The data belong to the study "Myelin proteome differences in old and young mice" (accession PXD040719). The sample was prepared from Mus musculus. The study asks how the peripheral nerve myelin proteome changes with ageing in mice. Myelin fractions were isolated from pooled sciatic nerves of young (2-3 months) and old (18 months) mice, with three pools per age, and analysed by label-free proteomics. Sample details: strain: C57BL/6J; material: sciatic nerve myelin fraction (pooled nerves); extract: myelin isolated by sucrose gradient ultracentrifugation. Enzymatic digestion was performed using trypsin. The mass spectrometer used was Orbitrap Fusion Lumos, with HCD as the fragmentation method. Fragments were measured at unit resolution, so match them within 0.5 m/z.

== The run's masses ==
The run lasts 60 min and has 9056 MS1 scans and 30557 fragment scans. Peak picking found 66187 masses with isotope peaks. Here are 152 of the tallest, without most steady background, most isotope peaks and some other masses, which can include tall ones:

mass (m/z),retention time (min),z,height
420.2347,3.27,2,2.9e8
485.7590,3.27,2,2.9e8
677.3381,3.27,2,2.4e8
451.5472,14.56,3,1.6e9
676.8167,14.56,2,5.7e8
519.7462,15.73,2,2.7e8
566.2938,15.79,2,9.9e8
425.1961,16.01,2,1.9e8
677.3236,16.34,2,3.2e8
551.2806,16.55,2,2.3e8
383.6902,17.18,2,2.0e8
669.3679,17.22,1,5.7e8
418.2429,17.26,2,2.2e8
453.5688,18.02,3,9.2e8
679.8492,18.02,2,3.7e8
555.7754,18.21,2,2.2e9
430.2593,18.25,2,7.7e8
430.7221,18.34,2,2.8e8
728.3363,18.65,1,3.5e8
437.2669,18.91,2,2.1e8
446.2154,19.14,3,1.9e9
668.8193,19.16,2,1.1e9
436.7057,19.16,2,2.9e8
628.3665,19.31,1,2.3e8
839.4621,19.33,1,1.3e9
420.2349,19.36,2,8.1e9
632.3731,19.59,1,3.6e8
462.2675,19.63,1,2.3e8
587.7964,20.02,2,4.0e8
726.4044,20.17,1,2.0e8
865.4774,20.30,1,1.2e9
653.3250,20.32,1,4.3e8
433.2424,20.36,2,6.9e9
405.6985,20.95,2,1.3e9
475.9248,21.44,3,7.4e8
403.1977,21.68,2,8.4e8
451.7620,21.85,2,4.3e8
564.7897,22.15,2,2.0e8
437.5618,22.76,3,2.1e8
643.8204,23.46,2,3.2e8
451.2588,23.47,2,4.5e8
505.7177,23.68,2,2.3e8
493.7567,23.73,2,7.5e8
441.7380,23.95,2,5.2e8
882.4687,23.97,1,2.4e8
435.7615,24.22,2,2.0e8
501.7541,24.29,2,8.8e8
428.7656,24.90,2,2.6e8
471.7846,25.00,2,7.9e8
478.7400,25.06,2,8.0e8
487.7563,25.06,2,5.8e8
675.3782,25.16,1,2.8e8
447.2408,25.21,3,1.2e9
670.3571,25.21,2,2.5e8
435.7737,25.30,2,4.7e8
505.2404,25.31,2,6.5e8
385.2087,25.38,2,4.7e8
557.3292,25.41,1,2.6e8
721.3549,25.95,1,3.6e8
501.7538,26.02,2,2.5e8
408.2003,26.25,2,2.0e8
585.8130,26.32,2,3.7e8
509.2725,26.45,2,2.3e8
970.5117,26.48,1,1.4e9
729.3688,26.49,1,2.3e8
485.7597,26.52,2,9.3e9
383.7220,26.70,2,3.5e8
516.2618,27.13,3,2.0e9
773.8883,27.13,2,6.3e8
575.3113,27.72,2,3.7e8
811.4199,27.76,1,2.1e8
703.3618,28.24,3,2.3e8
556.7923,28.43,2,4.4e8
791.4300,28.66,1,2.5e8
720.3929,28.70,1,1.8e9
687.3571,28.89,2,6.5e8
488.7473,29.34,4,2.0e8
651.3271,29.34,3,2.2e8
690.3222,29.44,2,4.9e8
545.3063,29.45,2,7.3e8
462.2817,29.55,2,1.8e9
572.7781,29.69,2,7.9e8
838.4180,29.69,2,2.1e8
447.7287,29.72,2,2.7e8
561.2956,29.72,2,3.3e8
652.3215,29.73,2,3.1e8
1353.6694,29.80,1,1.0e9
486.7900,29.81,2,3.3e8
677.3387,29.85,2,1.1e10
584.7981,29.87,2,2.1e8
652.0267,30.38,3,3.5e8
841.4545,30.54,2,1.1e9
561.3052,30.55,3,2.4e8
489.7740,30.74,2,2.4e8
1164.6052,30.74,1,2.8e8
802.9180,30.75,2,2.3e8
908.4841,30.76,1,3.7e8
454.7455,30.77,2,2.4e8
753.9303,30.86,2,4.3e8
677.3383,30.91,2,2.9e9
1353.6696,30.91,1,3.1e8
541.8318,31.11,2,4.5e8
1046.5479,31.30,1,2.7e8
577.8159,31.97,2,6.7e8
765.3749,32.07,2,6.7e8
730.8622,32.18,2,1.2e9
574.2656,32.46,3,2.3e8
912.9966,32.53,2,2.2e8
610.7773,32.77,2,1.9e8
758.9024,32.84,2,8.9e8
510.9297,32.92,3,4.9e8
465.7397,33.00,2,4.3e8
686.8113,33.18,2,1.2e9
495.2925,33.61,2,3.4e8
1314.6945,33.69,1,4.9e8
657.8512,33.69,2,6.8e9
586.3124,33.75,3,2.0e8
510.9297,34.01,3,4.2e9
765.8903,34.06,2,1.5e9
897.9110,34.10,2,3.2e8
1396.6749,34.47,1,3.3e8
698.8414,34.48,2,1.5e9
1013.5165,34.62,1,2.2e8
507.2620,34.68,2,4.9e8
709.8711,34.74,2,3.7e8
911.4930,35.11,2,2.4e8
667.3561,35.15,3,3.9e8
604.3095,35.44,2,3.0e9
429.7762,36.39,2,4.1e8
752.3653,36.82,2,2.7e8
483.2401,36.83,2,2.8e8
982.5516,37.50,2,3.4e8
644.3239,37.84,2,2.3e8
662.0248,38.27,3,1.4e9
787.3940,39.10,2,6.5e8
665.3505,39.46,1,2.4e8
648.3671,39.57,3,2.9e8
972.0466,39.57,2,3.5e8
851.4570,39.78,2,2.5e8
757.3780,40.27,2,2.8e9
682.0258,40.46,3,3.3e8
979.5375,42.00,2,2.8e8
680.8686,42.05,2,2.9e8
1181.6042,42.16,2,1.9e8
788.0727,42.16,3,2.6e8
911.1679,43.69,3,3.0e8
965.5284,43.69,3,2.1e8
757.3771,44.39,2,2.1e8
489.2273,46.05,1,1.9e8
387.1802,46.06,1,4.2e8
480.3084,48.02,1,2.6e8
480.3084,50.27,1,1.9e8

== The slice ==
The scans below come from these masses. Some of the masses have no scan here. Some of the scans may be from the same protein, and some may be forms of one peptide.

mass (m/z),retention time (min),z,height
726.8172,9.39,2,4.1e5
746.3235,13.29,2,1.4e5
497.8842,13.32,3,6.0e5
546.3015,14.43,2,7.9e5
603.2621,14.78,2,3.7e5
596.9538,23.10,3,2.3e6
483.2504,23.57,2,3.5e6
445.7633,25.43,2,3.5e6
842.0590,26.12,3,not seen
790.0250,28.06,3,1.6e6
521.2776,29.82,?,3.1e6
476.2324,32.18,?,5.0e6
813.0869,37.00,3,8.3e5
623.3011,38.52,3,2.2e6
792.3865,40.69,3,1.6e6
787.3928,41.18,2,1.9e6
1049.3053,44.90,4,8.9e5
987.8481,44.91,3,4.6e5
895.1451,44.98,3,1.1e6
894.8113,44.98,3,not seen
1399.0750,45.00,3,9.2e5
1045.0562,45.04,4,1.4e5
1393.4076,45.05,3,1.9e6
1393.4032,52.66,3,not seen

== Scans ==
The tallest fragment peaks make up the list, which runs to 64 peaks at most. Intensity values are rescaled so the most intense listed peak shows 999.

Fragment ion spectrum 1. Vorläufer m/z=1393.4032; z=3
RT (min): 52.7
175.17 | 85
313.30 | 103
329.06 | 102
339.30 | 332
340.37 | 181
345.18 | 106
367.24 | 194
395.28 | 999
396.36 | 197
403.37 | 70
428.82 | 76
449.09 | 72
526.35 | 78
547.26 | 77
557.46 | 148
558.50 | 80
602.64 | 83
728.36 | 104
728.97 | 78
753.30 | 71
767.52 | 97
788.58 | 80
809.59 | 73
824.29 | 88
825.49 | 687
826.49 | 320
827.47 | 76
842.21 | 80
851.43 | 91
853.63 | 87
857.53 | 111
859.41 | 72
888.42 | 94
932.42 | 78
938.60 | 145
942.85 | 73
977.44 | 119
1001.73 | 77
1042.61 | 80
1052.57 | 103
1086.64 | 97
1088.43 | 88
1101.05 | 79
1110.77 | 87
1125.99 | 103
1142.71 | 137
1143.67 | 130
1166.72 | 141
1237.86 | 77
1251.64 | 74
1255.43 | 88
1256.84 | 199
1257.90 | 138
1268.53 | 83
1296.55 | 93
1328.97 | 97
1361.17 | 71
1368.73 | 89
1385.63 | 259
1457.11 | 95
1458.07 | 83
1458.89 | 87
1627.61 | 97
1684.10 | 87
Top candidate: LISMAYGQIGMIQALGGFFSYFVILAENGFLPGNLVGIR with an M+1 precursor, probability 35% or LISMAYGQIGMIQALGGFFSYFVILAEN[Deamidated]GFLPGNLVGIR, probability 20% or LISMAYGQ[Deamidated]IGMIQALGGFFSYFVILAENGFLPGNLVGIR, probability 10% or LISMAYGQIGMIQ[Deamidated]ALGGFFSYFVILAENGFLPGNLVGIR, probability 5%
Protein: Sodium/potassium-transporting ATPase subunit alpha-3 (Atp1a3, Q6PIC6), if the peptide is right
Peak identities for the leading candidate: y8 at 825.49 | y8 iso1 at 826.49 | y13 at 1385.63 | y12 at 1256.84 | y5 at 557.46 | y9 at 938.60 | y12 iso1 at 1257.90 | y11 at 1142.71 | b9 at 977.44 | y3 at 345.18 | y7 at 728.36 | y13-NH3 at 1368.73 | y1 at 175.17 | y16(2+) at 842.21 | y14(2+) at 728.97 | b25(2+) at 1361.17

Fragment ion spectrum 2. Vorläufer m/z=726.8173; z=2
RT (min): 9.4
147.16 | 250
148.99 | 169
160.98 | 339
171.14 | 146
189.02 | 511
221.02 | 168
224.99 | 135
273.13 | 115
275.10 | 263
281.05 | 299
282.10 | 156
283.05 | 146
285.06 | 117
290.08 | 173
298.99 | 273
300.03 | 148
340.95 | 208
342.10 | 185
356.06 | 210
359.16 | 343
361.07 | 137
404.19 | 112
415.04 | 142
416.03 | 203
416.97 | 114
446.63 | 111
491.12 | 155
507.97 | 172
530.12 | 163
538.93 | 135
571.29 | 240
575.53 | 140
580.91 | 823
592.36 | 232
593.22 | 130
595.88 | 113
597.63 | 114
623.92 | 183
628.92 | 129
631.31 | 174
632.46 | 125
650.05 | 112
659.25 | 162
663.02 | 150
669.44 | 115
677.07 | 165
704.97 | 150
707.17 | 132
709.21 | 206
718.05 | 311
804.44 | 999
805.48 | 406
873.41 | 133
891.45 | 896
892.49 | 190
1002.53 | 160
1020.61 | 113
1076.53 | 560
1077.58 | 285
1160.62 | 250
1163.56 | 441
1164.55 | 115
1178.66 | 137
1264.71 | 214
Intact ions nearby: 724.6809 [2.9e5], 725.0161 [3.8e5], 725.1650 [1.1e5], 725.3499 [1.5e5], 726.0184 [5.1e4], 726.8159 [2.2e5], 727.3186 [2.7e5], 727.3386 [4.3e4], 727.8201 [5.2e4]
Top candidate: GMTSGQSPDTSEQK, probability 99%
Protein: AHNAK nucleoprotein 2 (Ahnak2, A0A7N9VR94)
Peak identities: y7 at 804.44 | y8 at 891.45 | y10 at 1076.53 | b2 at 189.02 | y11 at 1163.56 | y7 iso1 at 805.48 | b4-H2O at 359.16 | a2 at 160.98 | parent-H2O(2+) at 718.05 | y10 iso1 at 1077.58 | y2 at 275.10 | y1 at 147.16 | y5 at 592.36 | y12 at 1264.71 | y8 iso1 at 892.49 | b7-H2O at 631.31 | b3 at 290.08 | b2-H2O at 171.14 | y10(2+) at 538.93 | y8-H2O at 873.41 | y11 iso1 at 1164.55 | y3 at 404.19

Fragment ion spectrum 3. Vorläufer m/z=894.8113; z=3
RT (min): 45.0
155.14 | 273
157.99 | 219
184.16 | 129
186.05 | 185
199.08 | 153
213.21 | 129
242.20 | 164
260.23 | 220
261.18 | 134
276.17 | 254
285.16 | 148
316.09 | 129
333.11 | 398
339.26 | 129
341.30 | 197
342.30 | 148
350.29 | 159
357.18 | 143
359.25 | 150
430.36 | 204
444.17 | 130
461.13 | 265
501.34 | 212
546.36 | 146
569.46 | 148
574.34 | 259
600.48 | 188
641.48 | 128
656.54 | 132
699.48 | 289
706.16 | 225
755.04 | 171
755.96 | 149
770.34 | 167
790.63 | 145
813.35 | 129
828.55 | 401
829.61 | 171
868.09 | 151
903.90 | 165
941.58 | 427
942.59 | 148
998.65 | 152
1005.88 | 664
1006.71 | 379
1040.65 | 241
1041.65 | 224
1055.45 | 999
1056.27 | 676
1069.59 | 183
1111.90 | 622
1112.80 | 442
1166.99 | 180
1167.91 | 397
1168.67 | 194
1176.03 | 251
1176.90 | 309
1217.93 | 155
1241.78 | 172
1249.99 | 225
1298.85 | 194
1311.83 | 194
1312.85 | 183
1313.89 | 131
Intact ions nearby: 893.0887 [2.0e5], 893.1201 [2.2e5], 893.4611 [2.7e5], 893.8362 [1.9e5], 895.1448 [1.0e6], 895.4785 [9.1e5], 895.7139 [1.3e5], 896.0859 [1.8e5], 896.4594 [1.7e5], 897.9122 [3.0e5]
Top candidate: NAM[Oxidation]QIVGFLDHEAEAVLEVVAAVLK, probability 99%
Protein: Unconventional myosin-Ib (Myo1b, P46735)
Peak identities: y20(2+) at 1055.45 | y19(2+) at 1005.88 | y21(2+) or y11 at 1111.90 | y9 at 941.58 | y8 at 828.55 | b3 at 333.11 | y7 at 699.48 | b4 at 461.13 | b5 at 574.34 | y10 at 1040.65 | y2 at 260.23 | y5 at 501.34 | y4 at 430.36 | y3-H2O at 341.30 | y13 at 1311.83 | y6 at 600.48 | b2 at 186.05 | y13 iso1 at 1312.85 | y8 iso1 at 829.61 | y2-H2O at 242.20 | y7(2+) at 350.29 | y3 at 359.25 | y9 iso1 at 942.59 | y13(2+) at 656.54 | b4-NH3 at 444.17 | b3-NH3 at 316.09

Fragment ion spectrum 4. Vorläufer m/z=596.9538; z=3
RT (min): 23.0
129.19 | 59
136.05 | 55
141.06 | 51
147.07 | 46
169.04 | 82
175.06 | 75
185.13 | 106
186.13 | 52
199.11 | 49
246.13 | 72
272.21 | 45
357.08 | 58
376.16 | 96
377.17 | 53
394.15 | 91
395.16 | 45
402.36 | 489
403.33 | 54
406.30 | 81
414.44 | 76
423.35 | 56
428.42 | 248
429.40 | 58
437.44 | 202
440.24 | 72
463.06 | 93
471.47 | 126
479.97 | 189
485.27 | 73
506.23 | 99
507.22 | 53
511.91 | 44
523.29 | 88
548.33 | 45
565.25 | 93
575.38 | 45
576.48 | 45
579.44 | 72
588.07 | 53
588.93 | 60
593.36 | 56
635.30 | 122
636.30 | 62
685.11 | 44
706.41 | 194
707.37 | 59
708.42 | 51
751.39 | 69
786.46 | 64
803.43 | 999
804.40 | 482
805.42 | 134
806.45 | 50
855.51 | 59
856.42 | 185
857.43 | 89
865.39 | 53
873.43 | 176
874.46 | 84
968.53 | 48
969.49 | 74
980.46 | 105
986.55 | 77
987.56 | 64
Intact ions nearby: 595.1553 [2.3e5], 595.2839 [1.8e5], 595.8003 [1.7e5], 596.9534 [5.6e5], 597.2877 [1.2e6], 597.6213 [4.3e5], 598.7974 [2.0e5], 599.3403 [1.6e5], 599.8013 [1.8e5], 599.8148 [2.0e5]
Top candidate: QQHPGPGGNIPAEMEAR, probability 99%
Protein: AHNAK nucleoprotein 2 (Ahnak2, A0A7N9VR94)
Peak identities: y7 at 803.43 | y7(2+) at 402.36 | y7 iso1 at 804.40 | b9-H2O(2+) at 428.42 | b9(2+) at 437.44 | y6 at 706.41 | b9-NH3 at 856.42 | b9 at 873.43 | y5 at 635.30 | y4 at 506.23 | b3-H2O at 376.16 | b3 at 394.15 | b9-NH3 iso1 at 857.43 | b9 iso1 at 874.46 | b10 at 986.55 | y1 at 175.06 | b10-NH3 at 969.49 | y5 iso1 at 636.30 | y6 iso1 at 707.37 | b10-H2O at 968.53 | b5 at 548.33

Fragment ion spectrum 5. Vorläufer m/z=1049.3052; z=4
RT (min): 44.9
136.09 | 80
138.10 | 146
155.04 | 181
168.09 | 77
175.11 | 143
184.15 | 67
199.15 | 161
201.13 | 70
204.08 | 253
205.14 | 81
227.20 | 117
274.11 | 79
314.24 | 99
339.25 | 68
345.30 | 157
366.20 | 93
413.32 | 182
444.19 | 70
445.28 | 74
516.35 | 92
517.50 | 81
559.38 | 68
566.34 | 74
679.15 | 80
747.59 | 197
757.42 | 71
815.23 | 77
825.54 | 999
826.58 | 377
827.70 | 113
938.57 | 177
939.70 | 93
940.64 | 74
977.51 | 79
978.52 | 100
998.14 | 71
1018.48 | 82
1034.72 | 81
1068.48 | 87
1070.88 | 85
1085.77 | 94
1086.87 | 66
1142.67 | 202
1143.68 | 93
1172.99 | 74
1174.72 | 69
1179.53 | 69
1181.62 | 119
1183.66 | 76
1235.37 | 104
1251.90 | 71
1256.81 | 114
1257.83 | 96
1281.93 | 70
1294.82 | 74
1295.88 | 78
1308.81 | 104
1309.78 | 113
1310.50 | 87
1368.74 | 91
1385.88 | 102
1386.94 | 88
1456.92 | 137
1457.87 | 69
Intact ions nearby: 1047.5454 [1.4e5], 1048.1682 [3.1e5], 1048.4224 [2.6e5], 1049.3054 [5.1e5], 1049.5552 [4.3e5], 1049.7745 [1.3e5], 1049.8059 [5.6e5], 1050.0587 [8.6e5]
Top candidate: LISMAYGQIGM[Oxidation]IQALGGFFSYFVILAENGFLPGNLVGIR with an M+1 precursor, probability 95%
Protein: Sodium/potassium-transporting ATPase subunit alpha-3 (Atp1a3, Q6PIC6)
Peak identities: y8 at 825.54 | y8 iso1 at 826.58 | y11 at 1142.67 | b14(2+) at 747.59 | y8(2+) at 413.32 | y9 at 938.57 | a2 at 199.15 | y3 at 345.30 | y1 at 175.11 | y14 at 1456.92 | b11 at 1181.62 | b2 at 227.20 | y13 at 1385.88 | b3 at 314.24 | y10 at 1085.77 | y11 iso1 at 1143.68 | y9 iso1 at 939.70 | b5 at 516.35 | y13-NH3 at 1368.74 | y13 iso1 at 1386.94 | b10 at 1034.72 | Imm-Y at 136.09 | b9 at 977.51 | b4 at 445.28 | y4 at 444.19 | y14 iso1 at 1457.87 | y10 iso1 at 1086.87

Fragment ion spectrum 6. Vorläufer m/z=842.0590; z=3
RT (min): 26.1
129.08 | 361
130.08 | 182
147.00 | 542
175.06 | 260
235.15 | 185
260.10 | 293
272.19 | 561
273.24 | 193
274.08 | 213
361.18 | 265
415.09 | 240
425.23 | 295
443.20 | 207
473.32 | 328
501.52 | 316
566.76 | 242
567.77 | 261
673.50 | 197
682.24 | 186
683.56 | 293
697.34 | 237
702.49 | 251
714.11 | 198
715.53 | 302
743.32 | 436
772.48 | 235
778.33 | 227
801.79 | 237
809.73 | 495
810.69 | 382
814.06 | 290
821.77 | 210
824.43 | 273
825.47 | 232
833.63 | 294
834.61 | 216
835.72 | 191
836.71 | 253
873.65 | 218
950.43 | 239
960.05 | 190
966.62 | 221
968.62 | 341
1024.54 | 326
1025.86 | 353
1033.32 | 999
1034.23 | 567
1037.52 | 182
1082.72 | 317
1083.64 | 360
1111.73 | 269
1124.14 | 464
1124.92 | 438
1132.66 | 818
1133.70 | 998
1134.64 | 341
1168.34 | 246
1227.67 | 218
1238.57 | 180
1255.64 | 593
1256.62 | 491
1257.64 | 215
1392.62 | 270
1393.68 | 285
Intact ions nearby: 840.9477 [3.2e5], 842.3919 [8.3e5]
Top candidate: RGSGDSAAFTSMSHPEESTEVTLK, probability 99%
Protein: AHNAK nucleoprotein 2 (Ahnak2, A0A7N9VR94)
Peak identities: b20(2+) at 1033.32 | y10 at 1132.66 | b13 at 1255.64 | y1 at 147.00 | b16(2+) at 809.73 | b13 iso1 at 1256.62 | b22-H2O(2+) at 1124.14 | a1 or y1-H2O at 129.08 | b19(2+) at 968.62 | b5 at 473.32 | b21(2+) at 1082.72 | b9(2+) at 425.23 | y2 at 260.10 | b14 iso1 at 1393.68 | b14 at 1392.62 | y3 at 361.18 | b8 at 702.49 | b10 at 950.43 | y6-NH3 at 673.50 | b11 at 1037.52

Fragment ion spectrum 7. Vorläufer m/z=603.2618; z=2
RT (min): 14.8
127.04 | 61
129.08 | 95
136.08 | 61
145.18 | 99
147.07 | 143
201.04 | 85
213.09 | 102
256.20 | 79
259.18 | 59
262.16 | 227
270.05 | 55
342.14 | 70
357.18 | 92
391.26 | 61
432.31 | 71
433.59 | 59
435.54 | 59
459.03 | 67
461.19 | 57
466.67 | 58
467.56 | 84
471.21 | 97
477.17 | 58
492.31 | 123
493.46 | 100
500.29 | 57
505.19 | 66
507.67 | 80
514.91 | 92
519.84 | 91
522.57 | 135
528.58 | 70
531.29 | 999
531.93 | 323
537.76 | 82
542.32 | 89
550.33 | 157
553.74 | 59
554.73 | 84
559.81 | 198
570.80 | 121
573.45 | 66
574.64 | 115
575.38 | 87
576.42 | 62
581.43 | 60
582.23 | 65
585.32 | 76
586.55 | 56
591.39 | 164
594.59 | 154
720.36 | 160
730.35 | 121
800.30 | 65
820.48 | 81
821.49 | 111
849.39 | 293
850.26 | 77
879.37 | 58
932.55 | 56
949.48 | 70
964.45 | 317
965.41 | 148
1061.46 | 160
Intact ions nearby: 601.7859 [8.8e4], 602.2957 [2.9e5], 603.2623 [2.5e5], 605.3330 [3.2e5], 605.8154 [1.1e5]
Top candidate: SGPDEEVTEDK, probability 99%
Protein: Ankyrin-3 (Ank3, G5E8K5)
Peak identities: y9(2+) at 531.29 | y8 at 964.45 | y7 at 849.39 | y2 at 262.16 | y10(2+) at 559.81 | y5 at 591.39 | y9 at 1061.46 | y6 at 720.36 | parent-H2O(2+) at 594.59 | y8 iso1 at 965.41 | y1 at 147.07 | y4 at 492.31 | b2 at 145.18 | y1-H2O at 129.08 | b4 at 357.18 | y7 iso1 at 850.26 | y5-H2O at 573.45 | y3 at 391.26 | b2-H2O at 127.04

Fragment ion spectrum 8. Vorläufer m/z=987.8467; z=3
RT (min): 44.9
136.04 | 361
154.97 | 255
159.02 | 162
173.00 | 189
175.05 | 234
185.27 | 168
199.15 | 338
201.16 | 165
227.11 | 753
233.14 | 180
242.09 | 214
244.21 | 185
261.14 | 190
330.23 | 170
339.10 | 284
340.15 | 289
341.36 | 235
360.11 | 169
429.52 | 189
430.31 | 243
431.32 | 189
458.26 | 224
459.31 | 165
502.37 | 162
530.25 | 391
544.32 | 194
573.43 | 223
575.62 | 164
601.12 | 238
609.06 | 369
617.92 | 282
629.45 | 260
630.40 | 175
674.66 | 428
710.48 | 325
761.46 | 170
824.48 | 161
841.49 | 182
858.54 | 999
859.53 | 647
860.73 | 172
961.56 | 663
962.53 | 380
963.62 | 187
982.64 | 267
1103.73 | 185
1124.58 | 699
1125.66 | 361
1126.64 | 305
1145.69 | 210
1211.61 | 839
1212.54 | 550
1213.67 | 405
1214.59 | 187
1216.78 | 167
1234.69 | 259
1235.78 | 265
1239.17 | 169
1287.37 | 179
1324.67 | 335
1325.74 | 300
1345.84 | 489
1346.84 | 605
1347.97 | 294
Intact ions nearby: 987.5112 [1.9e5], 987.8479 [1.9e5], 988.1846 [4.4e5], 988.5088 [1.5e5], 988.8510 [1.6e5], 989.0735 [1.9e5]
Top candidate: ILIFGLFEETALAAFLSYCPGMDVALR with an M+1 precursor, probability 99%
Protein: Sodium/potassium-transporting ATPase subunit alpha-3 (Atp1a3, Q6PIC6)
Peak identities: y8 at 858.54 | y11 at 1211.61 | b2 at 227.11 | y10 at 1124.58 | y9 at 961.56 | y8 iso1 at 859.53 | y11 iso1 at 1212.54 | y9 iso1 at 962.53 | Imm-Y at 136.04 | y10 iso1 at 1125.66 | a2 at 199.15 | y12 at 1324.67 | y12 iso1 at 1325.74 | b11(2+) at 617.92 | a6 at 629.45 | b11 at 1234.69 | y1 at 175.05 | y4 at 458.26 | y5 at 573.43 | b10-H2O at 1145.69 | b5 at 544.32 | b4(2+) at 244.21 | y8-NH3 at 841.49 | y7 at 761.46 | b11-H2O at 1216.78

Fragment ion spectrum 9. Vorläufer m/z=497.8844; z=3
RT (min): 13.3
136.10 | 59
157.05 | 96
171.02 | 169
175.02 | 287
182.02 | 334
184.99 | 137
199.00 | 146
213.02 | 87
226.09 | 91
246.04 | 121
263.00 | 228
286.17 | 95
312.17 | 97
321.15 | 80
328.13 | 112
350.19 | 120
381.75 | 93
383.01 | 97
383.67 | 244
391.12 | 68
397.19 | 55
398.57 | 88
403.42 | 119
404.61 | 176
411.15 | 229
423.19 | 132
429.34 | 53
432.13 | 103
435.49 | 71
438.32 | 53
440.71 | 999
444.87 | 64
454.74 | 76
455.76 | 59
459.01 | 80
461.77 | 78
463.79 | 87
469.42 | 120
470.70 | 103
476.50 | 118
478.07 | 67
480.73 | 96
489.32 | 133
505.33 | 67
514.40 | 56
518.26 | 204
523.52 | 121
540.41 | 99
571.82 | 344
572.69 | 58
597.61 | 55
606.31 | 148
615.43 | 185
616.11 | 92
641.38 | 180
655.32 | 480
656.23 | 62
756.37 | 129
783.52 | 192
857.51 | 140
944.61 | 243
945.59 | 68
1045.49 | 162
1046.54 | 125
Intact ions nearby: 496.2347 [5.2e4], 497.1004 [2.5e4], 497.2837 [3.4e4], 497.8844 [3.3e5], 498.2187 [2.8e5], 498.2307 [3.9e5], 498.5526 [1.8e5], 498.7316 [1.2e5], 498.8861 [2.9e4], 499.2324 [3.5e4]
Top candidate: DM[Oxidation]SPTSTDTEVHR, probability 99%
Protein: AHNAK nucleoprotein 2 (Ahnak2, A0A7N9VR94)
Peak identities: y10(2+) at 571.82 | y1 at 175.02 | y8 at 944.61 | y3 at 411.15 | b2 at 263.00 | y11(2+) at 615.43 | y5 at 641.38 | y9 at 1045.49 | y7 at 857.51 | y6 at 756.37 | y9 iso1 at 1046.54 | y9(2+) at 523.52 | b3 at 350.19 | y4 at 540.41 | y2 at 312.17 | y1-H2O or y2(2+) at 157.05 | y10(3+) at 381.75 | y5(2+) at 321.15 | y8 iso1 at 945.59 | y9-H2O(2+) at 514.40

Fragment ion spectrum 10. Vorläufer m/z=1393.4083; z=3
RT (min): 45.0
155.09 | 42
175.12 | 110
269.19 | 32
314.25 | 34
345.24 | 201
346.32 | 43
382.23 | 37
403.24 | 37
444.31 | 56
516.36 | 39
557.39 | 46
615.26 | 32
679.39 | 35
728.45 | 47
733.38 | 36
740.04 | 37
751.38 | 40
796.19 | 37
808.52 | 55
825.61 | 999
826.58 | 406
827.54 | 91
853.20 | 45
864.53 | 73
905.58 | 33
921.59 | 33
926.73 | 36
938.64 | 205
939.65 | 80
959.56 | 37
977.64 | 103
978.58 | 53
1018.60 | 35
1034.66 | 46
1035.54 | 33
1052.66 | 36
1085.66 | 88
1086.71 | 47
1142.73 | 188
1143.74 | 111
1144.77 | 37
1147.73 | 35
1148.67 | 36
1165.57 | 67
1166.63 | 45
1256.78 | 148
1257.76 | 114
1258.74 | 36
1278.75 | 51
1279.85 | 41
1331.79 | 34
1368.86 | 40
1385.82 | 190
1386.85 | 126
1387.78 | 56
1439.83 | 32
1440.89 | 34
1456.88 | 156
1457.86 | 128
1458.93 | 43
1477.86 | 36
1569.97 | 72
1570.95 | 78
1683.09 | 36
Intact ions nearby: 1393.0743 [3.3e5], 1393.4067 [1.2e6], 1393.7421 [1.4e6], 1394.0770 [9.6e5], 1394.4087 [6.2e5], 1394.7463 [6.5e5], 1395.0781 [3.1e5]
Top candidate: LISMAYGQIGMIQALGGFFSYFVILAENGFLPGNLVGIR with an M+1 precursor, probability 98%
Protein: Sodium/potassium-transporting ATPase subunit alpha-3 (Atp1a3, Q6PIC6)
Peak identities: y8 at 825.61 | y8 iso1 at 826.58 | y9 at 938.64 | y3 at 345.24 | y13 at 1385.82 | y11 at 1142.73 | y14 at 1456.88 | y12 at 1256.78 | y14 iso1 at 1457.86 | y13 iso1 at 1386.85 | y12 iso1 at 1257.76 | y11 iso1 at 1143.74 | y1 at 175.12 | b9 at 977.64 | y10 at 1085.66 | y9 iso1 at 939.65 | y15 iso1 at 1570.95 | b8 at 864.53 | y15 at 1569.97 | b11 at 1165.57 | y4 at 444.31 | y8-NH3 at 808.52 | b9 iso1 at 978.58 | b12 at 1278.75 | y7 at 728.45 | y10 iso1 at 1086.71 | y5 at 557.39 | b11 iso1 at 1166.63 | b12 iso1 at 1279.85 | y13-NH3 at 1368.86 | b5 at 516.36 | b9-H2O at 959.56 | y16 at 1683.09 | b11-NH3 at 1148.67 | b14 at 1477.86 | b6 at 679.39 | b3 at 314.25 | y14-NH3 iso1 at 1440.89 | y9-NH3 at 921.59 | y14-NH3 at 1439.83

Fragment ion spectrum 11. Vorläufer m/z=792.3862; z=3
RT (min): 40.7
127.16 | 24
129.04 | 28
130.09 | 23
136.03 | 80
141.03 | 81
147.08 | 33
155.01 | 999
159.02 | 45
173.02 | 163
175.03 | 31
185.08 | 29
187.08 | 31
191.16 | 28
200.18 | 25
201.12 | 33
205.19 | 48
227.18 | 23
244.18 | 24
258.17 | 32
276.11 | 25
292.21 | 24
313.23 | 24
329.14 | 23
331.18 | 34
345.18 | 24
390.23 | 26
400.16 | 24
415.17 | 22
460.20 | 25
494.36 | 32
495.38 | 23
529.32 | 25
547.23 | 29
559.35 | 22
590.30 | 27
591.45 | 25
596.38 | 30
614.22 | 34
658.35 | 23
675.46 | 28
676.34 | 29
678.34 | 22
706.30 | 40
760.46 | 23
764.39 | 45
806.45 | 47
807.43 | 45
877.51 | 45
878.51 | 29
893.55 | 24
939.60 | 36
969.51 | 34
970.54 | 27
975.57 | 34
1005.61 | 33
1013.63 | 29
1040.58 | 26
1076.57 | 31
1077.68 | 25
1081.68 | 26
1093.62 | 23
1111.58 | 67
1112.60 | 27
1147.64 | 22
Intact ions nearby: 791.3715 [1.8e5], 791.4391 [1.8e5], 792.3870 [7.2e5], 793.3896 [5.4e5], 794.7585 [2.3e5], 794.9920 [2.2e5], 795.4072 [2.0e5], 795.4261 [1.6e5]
Top candidate: KAEAFQMYQEAAQLDM[Oxidation]LLEK with an M+2 precursor, probability 65% or KAEAFQ[Deamidated]MYQEAAQLDM[Oxidation]LLEK with an M+1 precursor, probability 20% or KAEAFQMYQ[Deamidated]EAAQLDM[Oxidation]LLEK with an M+1 precursor, probability 15%
Protein: Flotillin-1 (Flot1, O08917)
Peak identities for the leading candidate: Imm-Y at 136.03 | b7 at 806.45 | y7 at 877.51 | y6 at 764.39 | b8 at 969.51 | y8 at 1005.61 | y1 at 147.08 | y2-H2O at 258.17 | y9 at 1076.57 | b5 at 547.23 | y7 iso1 at 878.51 | b6 at 675.46 | y2 at 276.11 | b2 at 200.18 | y9 iso1 at 1077.68 | b5-H2O at 529.32 | b6-NH3 at 658.35 | b3 at 329.14 | y10 at 1147.64

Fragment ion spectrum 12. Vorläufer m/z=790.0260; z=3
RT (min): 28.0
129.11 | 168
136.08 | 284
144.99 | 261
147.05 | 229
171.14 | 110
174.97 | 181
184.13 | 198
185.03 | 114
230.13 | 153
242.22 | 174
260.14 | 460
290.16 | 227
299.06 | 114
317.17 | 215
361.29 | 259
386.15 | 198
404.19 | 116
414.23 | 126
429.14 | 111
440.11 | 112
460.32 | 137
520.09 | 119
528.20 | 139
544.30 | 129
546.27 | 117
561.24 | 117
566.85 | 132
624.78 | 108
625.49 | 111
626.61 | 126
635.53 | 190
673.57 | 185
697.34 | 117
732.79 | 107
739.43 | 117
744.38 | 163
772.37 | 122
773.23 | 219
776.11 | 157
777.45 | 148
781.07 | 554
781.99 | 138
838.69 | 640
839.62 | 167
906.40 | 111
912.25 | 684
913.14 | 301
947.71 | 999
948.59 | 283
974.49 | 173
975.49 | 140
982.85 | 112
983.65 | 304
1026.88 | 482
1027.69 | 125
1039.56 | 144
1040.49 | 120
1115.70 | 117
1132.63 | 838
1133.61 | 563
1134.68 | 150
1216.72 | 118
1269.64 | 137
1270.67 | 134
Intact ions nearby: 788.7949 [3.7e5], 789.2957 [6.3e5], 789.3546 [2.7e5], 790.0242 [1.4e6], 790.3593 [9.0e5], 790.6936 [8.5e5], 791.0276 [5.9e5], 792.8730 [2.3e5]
Compared with scan 6, the neutral mass is about 156.10 Da lighter. Recurring here: that scan's y1, y2, y3 and y10. Shifted by that mass: that scan's b5 to 317.17 (b4 here), b8 to 546.27 (b7 here).
Top candidate: GSGDSAAFTSMSHPEESTEVTLK, probability 99%
Protein: AHNAK nucleoprotein 2 (Ahnak2, A0A7N9VR94)
Peak identities: y17(2+) at 947.71 | y10 at 1132.63 | y16(2+) at 912.25 | y15(2+) at 838.69 | y10 iso1 at 1133.61 | y19(2+) at 1026.88 | y2 at 260.14 | b2 at 144.99 | y3 at 361.29 | y1 at 147.05 | b4 at 317.17 | b3-H2O at 184.13 | b5-H2O at 386.15 | y11(2+) at 635.53 | y2-H2O at 242.22 | y1-H2O at 129.11 | y13(2+) at 744.38 | y7 at 777.45 | b7-H2O at 528.20 | y4 at 460.32 | y11 at 1269.64 | y11 iso1 at 1270.67 | y10(2+) at 566.85 | b7 at 546.27 | b5 at 404.19 | b4-H2O at 299.06 | y18(2+) at 982.85 | y8 at 906.40

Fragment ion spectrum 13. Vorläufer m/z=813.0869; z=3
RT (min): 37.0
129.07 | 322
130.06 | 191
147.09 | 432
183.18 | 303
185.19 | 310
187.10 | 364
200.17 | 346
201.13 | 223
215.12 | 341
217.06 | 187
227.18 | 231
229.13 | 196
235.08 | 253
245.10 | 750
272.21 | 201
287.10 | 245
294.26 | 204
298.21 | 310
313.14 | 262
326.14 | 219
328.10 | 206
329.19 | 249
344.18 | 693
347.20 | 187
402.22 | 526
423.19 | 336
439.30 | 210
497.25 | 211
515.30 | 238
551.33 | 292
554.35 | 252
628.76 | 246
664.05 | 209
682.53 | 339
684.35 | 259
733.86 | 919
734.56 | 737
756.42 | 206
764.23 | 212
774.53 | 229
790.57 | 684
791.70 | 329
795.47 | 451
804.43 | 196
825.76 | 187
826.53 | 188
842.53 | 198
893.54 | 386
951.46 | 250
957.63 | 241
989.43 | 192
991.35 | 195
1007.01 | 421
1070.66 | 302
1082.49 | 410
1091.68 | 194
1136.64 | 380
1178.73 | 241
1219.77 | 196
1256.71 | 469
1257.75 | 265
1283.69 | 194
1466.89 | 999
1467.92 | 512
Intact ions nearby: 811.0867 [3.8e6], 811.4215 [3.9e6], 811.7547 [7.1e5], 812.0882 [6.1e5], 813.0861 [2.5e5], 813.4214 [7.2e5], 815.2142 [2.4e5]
Top candidate: EDVLDSQALPIGELDSAHSIVTK, probability 99%
Protein: Formin-2 (Fmn2, Q9JL04)
Peak identities: y14 at 1466.89 | y14(2+) at 733.86 | b2 at 245.10 | b3 at 344.18 | y15(2+) at 790.57 | y14 iso1 at 1467.92 | y12 at 1256.71 | y1 at 147.09 | y1-H2O at 129.07 | y10 at 1070.66 | y16(3+) at 551.33 | y12 iso1 at 1257.75 | y6 or b13(2+) at 684.35 | b5-H2O at 554.35 | y3-H2O at 329.19 | y12(2+) at 628.76 | y9 at 957.63 | b2-H2O at 227.18 | b3-H2O at 326.14 | b4-H2O at 439.30 | y8 at 842.53 | y19(2+) at 991.35 | b19(2+) at 989.43 | y3 at 347.20 | a2 at 217.06

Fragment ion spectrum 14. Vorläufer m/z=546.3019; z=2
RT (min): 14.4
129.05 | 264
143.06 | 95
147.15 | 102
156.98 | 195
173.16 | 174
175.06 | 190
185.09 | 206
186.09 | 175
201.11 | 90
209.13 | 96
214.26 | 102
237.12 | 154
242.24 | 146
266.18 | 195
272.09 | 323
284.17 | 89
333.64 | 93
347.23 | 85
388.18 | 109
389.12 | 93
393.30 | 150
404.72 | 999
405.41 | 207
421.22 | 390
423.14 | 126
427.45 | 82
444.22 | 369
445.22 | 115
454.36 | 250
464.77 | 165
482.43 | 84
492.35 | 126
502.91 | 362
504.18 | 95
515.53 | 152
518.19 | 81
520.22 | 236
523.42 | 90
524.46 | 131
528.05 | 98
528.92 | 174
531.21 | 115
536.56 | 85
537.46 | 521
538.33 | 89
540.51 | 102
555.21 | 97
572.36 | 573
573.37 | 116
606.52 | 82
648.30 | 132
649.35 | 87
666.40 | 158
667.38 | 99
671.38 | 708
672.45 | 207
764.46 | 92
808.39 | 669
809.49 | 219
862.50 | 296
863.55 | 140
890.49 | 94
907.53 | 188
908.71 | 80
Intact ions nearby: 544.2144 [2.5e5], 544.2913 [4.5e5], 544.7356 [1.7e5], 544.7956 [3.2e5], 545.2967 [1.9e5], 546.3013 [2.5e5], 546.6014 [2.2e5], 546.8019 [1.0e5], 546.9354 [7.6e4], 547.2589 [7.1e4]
Top candidate: SPVHVQPTAR, probability 99%
Protein: AHNAK nucleoprotein 2 (Ahnak2, A0A7N9VR94)
Peak identities: y7(2+) at 404.72 | y6 at 671.38 | y7 at 808.39 | y5 at 572.36 | parent-H2O(2+) at 537.46 | b4 at 421.22 | y4 at 444.22 | y9(2+) at 502.91 | y8(2+) at 454.36 | b5 at 520.22 | y7 iso1 at 809.49 | y6 iso1 at 672.45 | b2 at 185.09 | b3-H2O at 266.18 | y1 at 175.06 | y8 at 907.53 | a4 at 393.30 | b6 at 648.30 | y5 iso1 at 573.37 | y4 iso1 at 445.22 | y8-NH3 at 890.49 | b3 at 284.17 | y3 at 347.23 | y8 iso1 at 908.71

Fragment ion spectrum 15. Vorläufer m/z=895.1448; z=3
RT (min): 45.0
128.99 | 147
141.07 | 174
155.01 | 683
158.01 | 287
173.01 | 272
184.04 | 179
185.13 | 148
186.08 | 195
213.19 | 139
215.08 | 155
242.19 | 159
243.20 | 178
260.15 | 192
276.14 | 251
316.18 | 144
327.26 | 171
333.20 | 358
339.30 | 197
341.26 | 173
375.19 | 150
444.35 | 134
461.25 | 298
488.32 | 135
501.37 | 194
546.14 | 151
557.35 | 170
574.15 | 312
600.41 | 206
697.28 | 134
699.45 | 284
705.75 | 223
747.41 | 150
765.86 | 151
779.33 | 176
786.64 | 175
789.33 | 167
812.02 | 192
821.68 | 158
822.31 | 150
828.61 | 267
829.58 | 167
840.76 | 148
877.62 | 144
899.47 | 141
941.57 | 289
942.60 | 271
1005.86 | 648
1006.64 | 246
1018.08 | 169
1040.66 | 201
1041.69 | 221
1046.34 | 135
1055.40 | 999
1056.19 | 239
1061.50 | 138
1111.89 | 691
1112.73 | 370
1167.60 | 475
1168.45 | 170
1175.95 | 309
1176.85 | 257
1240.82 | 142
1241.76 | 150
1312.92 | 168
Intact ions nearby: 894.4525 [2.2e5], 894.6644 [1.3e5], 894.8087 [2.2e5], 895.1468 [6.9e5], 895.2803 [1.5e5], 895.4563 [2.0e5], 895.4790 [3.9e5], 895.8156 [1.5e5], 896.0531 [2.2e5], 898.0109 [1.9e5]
Top candidate: NAM[Oxidation]QIVGFLDHEAEAVLEVVAAVLK with an M+1 precursor, probability 99%
Protein: Unconventional myosin-Ib (Myo1b, P46735)
Peak identities: y20(2+) at 1055.40 | y21(2+) or y11 at 1111.89 | y19(2+) at 1005.86 | b3 at 333.20 | b5 at 574.15 | y22(2+) at 1175.95 | b4 at 461.25 | y9 at 941.57 | a2 at 158.01 | y7 at 699.45 | y8 at 828.61 | y6 at 600.41 | y10 at 1040.66 | b2 at 186.08 | y5 at 501.37 | y2 at 260.15 | y2-NH3 at 243.20 | b14(2+) at 786.64 | y3-H2O at 341.26 | y15(2+) at 789.33 | y8 iso1 at 829.58 | y2-H2O at 242.19 | b15(2+) at 822.31 | b3-NH3 at 316.18 | b8 at 877.62 | y12 at 1240.82

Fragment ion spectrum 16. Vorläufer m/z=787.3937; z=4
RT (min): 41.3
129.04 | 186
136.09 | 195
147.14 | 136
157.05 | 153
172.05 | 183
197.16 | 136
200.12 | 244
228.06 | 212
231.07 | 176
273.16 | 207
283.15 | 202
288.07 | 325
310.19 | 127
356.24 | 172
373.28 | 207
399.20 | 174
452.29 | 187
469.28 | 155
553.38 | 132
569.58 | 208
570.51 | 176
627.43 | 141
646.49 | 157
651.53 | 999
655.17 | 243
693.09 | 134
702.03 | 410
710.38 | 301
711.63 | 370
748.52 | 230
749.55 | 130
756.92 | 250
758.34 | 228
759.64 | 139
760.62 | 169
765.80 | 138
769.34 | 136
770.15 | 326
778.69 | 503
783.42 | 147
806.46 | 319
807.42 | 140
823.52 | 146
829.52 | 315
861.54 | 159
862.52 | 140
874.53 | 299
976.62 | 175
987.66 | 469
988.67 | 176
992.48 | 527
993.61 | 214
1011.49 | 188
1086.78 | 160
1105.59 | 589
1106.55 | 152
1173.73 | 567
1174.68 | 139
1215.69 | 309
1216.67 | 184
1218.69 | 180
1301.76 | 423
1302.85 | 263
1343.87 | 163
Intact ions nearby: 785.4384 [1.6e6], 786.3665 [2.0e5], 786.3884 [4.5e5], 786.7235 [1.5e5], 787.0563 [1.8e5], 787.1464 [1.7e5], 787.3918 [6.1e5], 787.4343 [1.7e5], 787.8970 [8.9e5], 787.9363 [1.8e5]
Top candidate: FQEHLQLQNLGINPAN[Deamidated]IGFSTLTMESDK, probability 40% or FQEHLQLQN[Deamidated]LGINPANIGFSTLTMESDK, probability 15% or FQEHLQLQNLGIN[Deamidated]PANIGFSTLTMESDK, probability 15% or FQEHLQLQ[Deamidated]NLGINPANIGFSTLTMESDK, probability 5%
Protein: Clathrin heavy chain 1 (Cltc, Q68FD5), if the peptide is right
Peak identities for the leading candidate: b12(2+) at 711.63 | y15(2+) at 806.46 | y11 at 1215.69 | y6 at 710.38 | b11(2+) or b5 at 655.17 | y14(2+) at 758.34 | y9 at 1011.49 | y11 iso1 at 1216.67 | b6 at 783.42 | y7 at 823.52 | a5 at 627.43 | y1 at 147.14

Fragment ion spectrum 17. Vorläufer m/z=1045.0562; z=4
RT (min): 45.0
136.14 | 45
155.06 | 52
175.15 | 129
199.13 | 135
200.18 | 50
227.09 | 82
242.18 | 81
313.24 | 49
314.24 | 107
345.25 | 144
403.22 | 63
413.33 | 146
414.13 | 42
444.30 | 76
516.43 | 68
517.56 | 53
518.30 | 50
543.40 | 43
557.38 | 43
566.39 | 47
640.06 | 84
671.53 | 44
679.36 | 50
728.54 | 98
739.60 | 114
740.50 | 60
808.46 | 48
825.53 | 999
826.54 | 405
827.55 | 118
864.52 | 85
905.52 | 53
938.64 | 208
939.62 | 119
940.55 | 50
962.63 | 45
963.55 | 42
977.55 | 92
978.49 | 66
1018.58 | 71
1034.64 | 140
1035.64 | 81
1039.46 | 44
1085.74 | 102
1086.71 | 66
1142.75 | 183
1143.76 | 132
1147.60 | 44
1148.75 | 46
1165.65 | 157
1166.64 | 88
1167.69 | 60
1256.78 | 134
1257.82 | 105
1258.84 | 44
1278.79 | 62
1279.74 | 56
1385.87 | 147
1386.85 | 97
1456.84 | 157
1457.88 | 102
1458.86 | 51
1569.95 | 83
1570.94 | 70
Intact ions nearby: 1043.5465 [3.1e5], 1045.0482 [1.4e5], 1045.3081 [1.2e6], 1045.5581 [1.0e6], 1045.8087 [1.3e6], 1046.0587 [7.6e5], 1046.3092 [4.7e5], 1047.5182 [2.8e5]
Top candidate: LISMAYGQIGMIQALGGFFSYFVILAENGFLPGNLVGIR, probability 99%
Protein: Sodium/potassium-transporting ATPase subunit alpha-3 (Atp1a3, Q6PIC6)
Peak identities: y8 at 825.53 | y8 iso1 at 826.54 | y9 at 938.64 | y11 at 1142.75 | b11 at 1165.65 | y14 at 1456.84 | y13 at 1385.87 | y8(2+) at 413.33 | y3 at 345.25 | b10 at 1034.64 | y12 at 1256.78 | y11 iso1 at 1143.76 | y1 at 175.15 | y9 iso1 at 939.62 | b14(2+) at 739.60 | b3 at 314.24 | y12 iso1 at 1257.82 | y10 at 1085.74 | y14 iso1 at 1457.88 | y7 at 728.54 | y13 iso1 at 1386.85 | b9 at 977.55 | b11 iso1 at 1166.64 | b8 at 864.52 | b12(2+) at 640.06 | y15 at 1569.95 | b2 at 227.09 | b10 iso1 at 1035.64 | y4 at 444.30 | y15 iso1 at 1570.94 | b5 at 516.43 | y10 iso1 at 1086.71 | b9 iso1 at 978.49 | b12 at 1278.79 | b12 iso1 at 1279.74 | b6 at 679.36 | y8-NH3 at 808.46 | Imm-Y at 136.14 | b11-H2O at 1147.60 | y6 at 671.53 | y10(2+) at 543.40 | y5 at 557.38

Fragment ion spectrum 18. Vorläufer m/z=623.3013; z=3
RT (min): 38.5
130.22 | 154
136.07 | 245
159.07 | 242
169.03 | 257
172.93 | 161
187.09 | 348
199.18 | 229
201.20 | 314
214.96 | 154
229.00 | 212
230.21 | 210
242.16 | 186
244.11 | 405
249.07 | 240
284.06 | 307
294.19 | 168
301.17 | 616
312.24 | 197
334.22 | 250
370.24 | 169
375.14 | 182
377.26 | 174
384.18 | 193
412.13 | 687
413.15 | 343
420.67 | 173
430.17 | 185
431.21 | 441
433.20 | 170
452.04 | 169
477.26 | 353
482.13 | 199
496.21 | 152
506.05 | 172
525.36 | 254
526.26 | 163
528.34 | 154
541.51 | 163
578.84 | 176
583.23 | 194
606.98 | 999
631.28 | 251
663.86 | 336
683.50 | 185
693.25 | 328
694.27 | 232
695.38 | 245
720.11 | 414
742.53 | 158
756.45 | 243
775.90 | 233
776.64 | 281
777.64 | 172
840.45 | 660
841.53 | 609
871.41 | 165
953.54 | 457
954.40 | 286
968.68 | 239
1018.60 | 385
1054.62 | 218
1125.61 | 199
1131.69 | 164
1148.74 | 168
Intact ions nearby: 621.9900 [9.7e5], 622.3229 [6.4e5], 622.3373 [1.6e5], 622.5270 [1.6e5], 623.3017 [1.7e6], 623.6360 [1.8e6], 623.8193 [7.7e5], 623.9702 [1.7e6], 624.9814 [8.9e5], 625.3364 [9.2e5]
Top candidate: EGDQLLSATIFFDHM[Oxidation]K, probability 99%
Protein: AHNAK nucleoprotein 2 (Ahnak2, A0A7N9VR94)
Peak identities: y10(2+) at 606.98 | b4-H2O at 412.13 | y6 at 840.45 | y7 at 953.54 | y3 at 431.21 | y12(2+) at 720.11 | y7(2+) at 477.26 | b2 at 187.09 | y5 at 693.25 | b3-H2O at 284.06 | y7 iso1 at 954.40 | b2-H2O at 169.03 | a2 at 159.07 | y8 at 1054.62 | y9 at 1125.61 | b4 at 430.17 | y6(2+) at 420.67 | y2 at 294.19

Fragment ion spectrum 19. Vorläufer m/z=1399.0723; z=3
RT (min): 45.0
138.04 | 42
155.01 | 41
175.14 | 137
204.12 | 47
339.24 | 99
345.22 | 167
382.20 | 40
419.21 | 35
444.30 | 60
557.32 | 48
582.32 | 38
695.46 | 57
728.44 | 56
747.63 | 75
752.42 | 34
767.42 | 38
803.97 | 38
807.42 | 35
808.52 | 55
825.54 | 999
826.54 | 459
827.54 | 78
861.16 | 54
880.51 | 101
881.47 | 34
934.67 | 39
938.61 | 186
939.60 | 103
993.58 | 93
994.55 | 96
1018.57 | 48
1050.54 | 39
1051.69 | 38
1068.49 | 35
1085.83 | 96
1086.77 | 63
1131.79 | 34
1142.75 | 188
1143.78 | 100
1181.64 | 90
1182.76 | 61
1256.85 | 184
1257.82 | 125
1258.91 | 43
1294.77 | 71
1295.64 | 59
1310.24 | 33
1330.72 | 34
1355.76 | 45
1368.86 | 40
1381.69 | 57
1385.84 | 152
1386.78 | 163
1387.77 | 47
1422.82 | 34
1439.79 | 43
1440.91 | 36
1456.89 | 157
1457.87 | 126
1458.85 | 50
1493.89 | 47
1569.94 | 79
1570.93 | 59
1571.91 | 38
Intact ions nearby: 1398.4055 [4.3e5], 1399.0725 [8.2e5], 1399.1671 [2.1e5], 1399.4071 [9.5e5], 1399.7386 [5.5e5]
Top candidate: LISM[Oxidation]AYGQIGMIQALGGFFSYFVILAENGFLPGNLVGIR with an M+2 precursor, probability 90% or LISM[Oxidation]AYGQIGMIQALGGFFSYFVILAEN[Deamidated]GFLPGNLVGIR with an M+1 precursor, probability 10%
Protein: Sodium/potassium-transporting ATPase subunit alpha-3 (Atp1a3, Q6PIC6)
Peak identities for the leading candidate: y8 at 825.54 | y8 iso1 at 826.54 | y11 at 1142.75 | y9 at 938.61 | y12 at 1256.85 | y3 at 345.22 | y14 at 1456.89 | y13 at 1385.84 | y1 at 175.14 | y14 iso1 at 1457.87 | y12 iso1 at 1257.82 | y9 iso1 at 939.60 | b8 at 880.51 | y11 iso1 at 1143.78 | y10 at 1085.83 | b9 at 993.58 | b11 at 1181.64 | y15 at 1569.94 | b12 at 1294.77 | y10 iso1 at 1086.77 | b11 iso1 at 1182.76 | y4 at 444.30 | y15 iso1 at 1570.93 | b12 iso1 at 1295.64 | b6 at 695.46 | y7 at 728.44 | y8-NH3 at 808.52 | y5 at 557.32 | b14 at 1493.89 | y14-NH3 at 1439.79 | y13-NH3 at 1368.86 | b10 at 1050.54 | y14-NH3 iso1 at 1440.91 | b8 iso1 at 881.47 | b13 at 1422.82 | b7 at 752.42

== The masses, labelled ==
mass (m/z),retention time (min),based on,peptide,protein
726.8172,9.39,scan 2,GMTSGQSPDTSEQK,Ahnak2
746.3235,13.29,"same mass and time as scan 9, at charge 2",DM[Oxidation]SPTSTDTEVHR,Ahnak2
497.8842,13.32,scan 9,DM[Oxidation]SPTSTDTEVHR,Ahnak2
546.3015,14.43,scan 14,SPVHVQPTAR,Ahnak2
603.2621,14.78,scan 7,SGPDEEVTEDK,Ank3
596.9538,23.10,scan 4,QQHPGPGGNIPAEMEAR,Ahnak2
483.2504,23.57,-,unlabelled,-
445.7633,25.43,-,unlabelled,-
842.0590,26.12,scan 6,RGSGDSAAFTSMSHPEESTEVTLK,Ahnak2
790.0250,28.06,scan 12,GSGDSAAFTSMSHPEESTEVTLK,Ahnak2
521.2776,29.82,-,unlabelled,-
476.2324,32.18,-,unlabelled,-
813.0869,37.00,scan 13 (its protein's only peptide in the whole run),EDVLDSQALPIGELDSAHSIVTK,Fmn2 (rests on one peptide)
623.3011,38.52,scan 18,EGDQLLSATIFFDHM[Oxidation]K,Ahnak2
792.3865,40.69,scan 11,KAEAFQMYQEAAQLDM[Oxidation]LLEK with an M+2 precursor (uncertain),Flot1
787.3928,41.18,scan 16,FQEHLQLQNLGINPAN[Deamidated]IGFSTLTMESDK (only a guess),"Cltc, if the peptide is right"
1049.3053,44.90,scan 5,LISMAYGQIGM[Oxidation]IQALGGFFSYFVILAENGFLPGNLVGIR with an M+1 precursor,Atp1a3
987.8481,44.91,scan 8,ILIFGLFEETALAAFLSYCPGMDVALR with an M+1 precursor,Atp1a3
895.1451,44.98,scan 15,NAM[Oxidation]QIVGFLDHEAEAVLEVVAAVLK with an M+1 precursor,Myo1b
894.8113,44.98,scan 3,NAM[Oxidation]QIVGFLDHEAEAVLEVVAAVLK,Myo1b
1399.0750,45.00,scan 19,LISM[Oxidation]AYGQIGMIQALGGFFSYFVILAENGFLPGNLVGIR with an M+2 precursor,Atp1a3
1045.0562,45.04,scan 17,LISMAYGQIGMIQALGGFFSYFVILAENGFLPGNLVGIR,Atp1a3
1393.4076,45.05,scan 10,LISMAYGQIGMIQALGGFFSYFVILAENGFLPGNLVGIR with an M+1 precursor,Atp1a3
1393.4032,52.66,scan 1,LISMAYGQIGMIQALGGFFSYFVILAENGFLPGNLVGIR with an M+1 precursor (only a guess),"Atp1a3, if the peptide is right"

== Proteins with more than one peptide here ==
- Scans 2, 4, 6, 9, 12, 14 and 18: 7 peptides of AHNAK nucleoprotein 2 (Ahnak2, A0A7N9VR94). These scans cover residues 89-112, 151-166, 284-296, 320-333, 3058-3074 and 3383-3392 of its 3501 residues.
- Scans 5, 8, 10, 17 and 19: 2 peptides of Sodium/potassium-transporting ATPase subunit alpha-3 (Atp1a3, Q6PIC6). These scans cover residues 839-877 and 943-969 of its 1013 residues. Scan 1 may belong here too.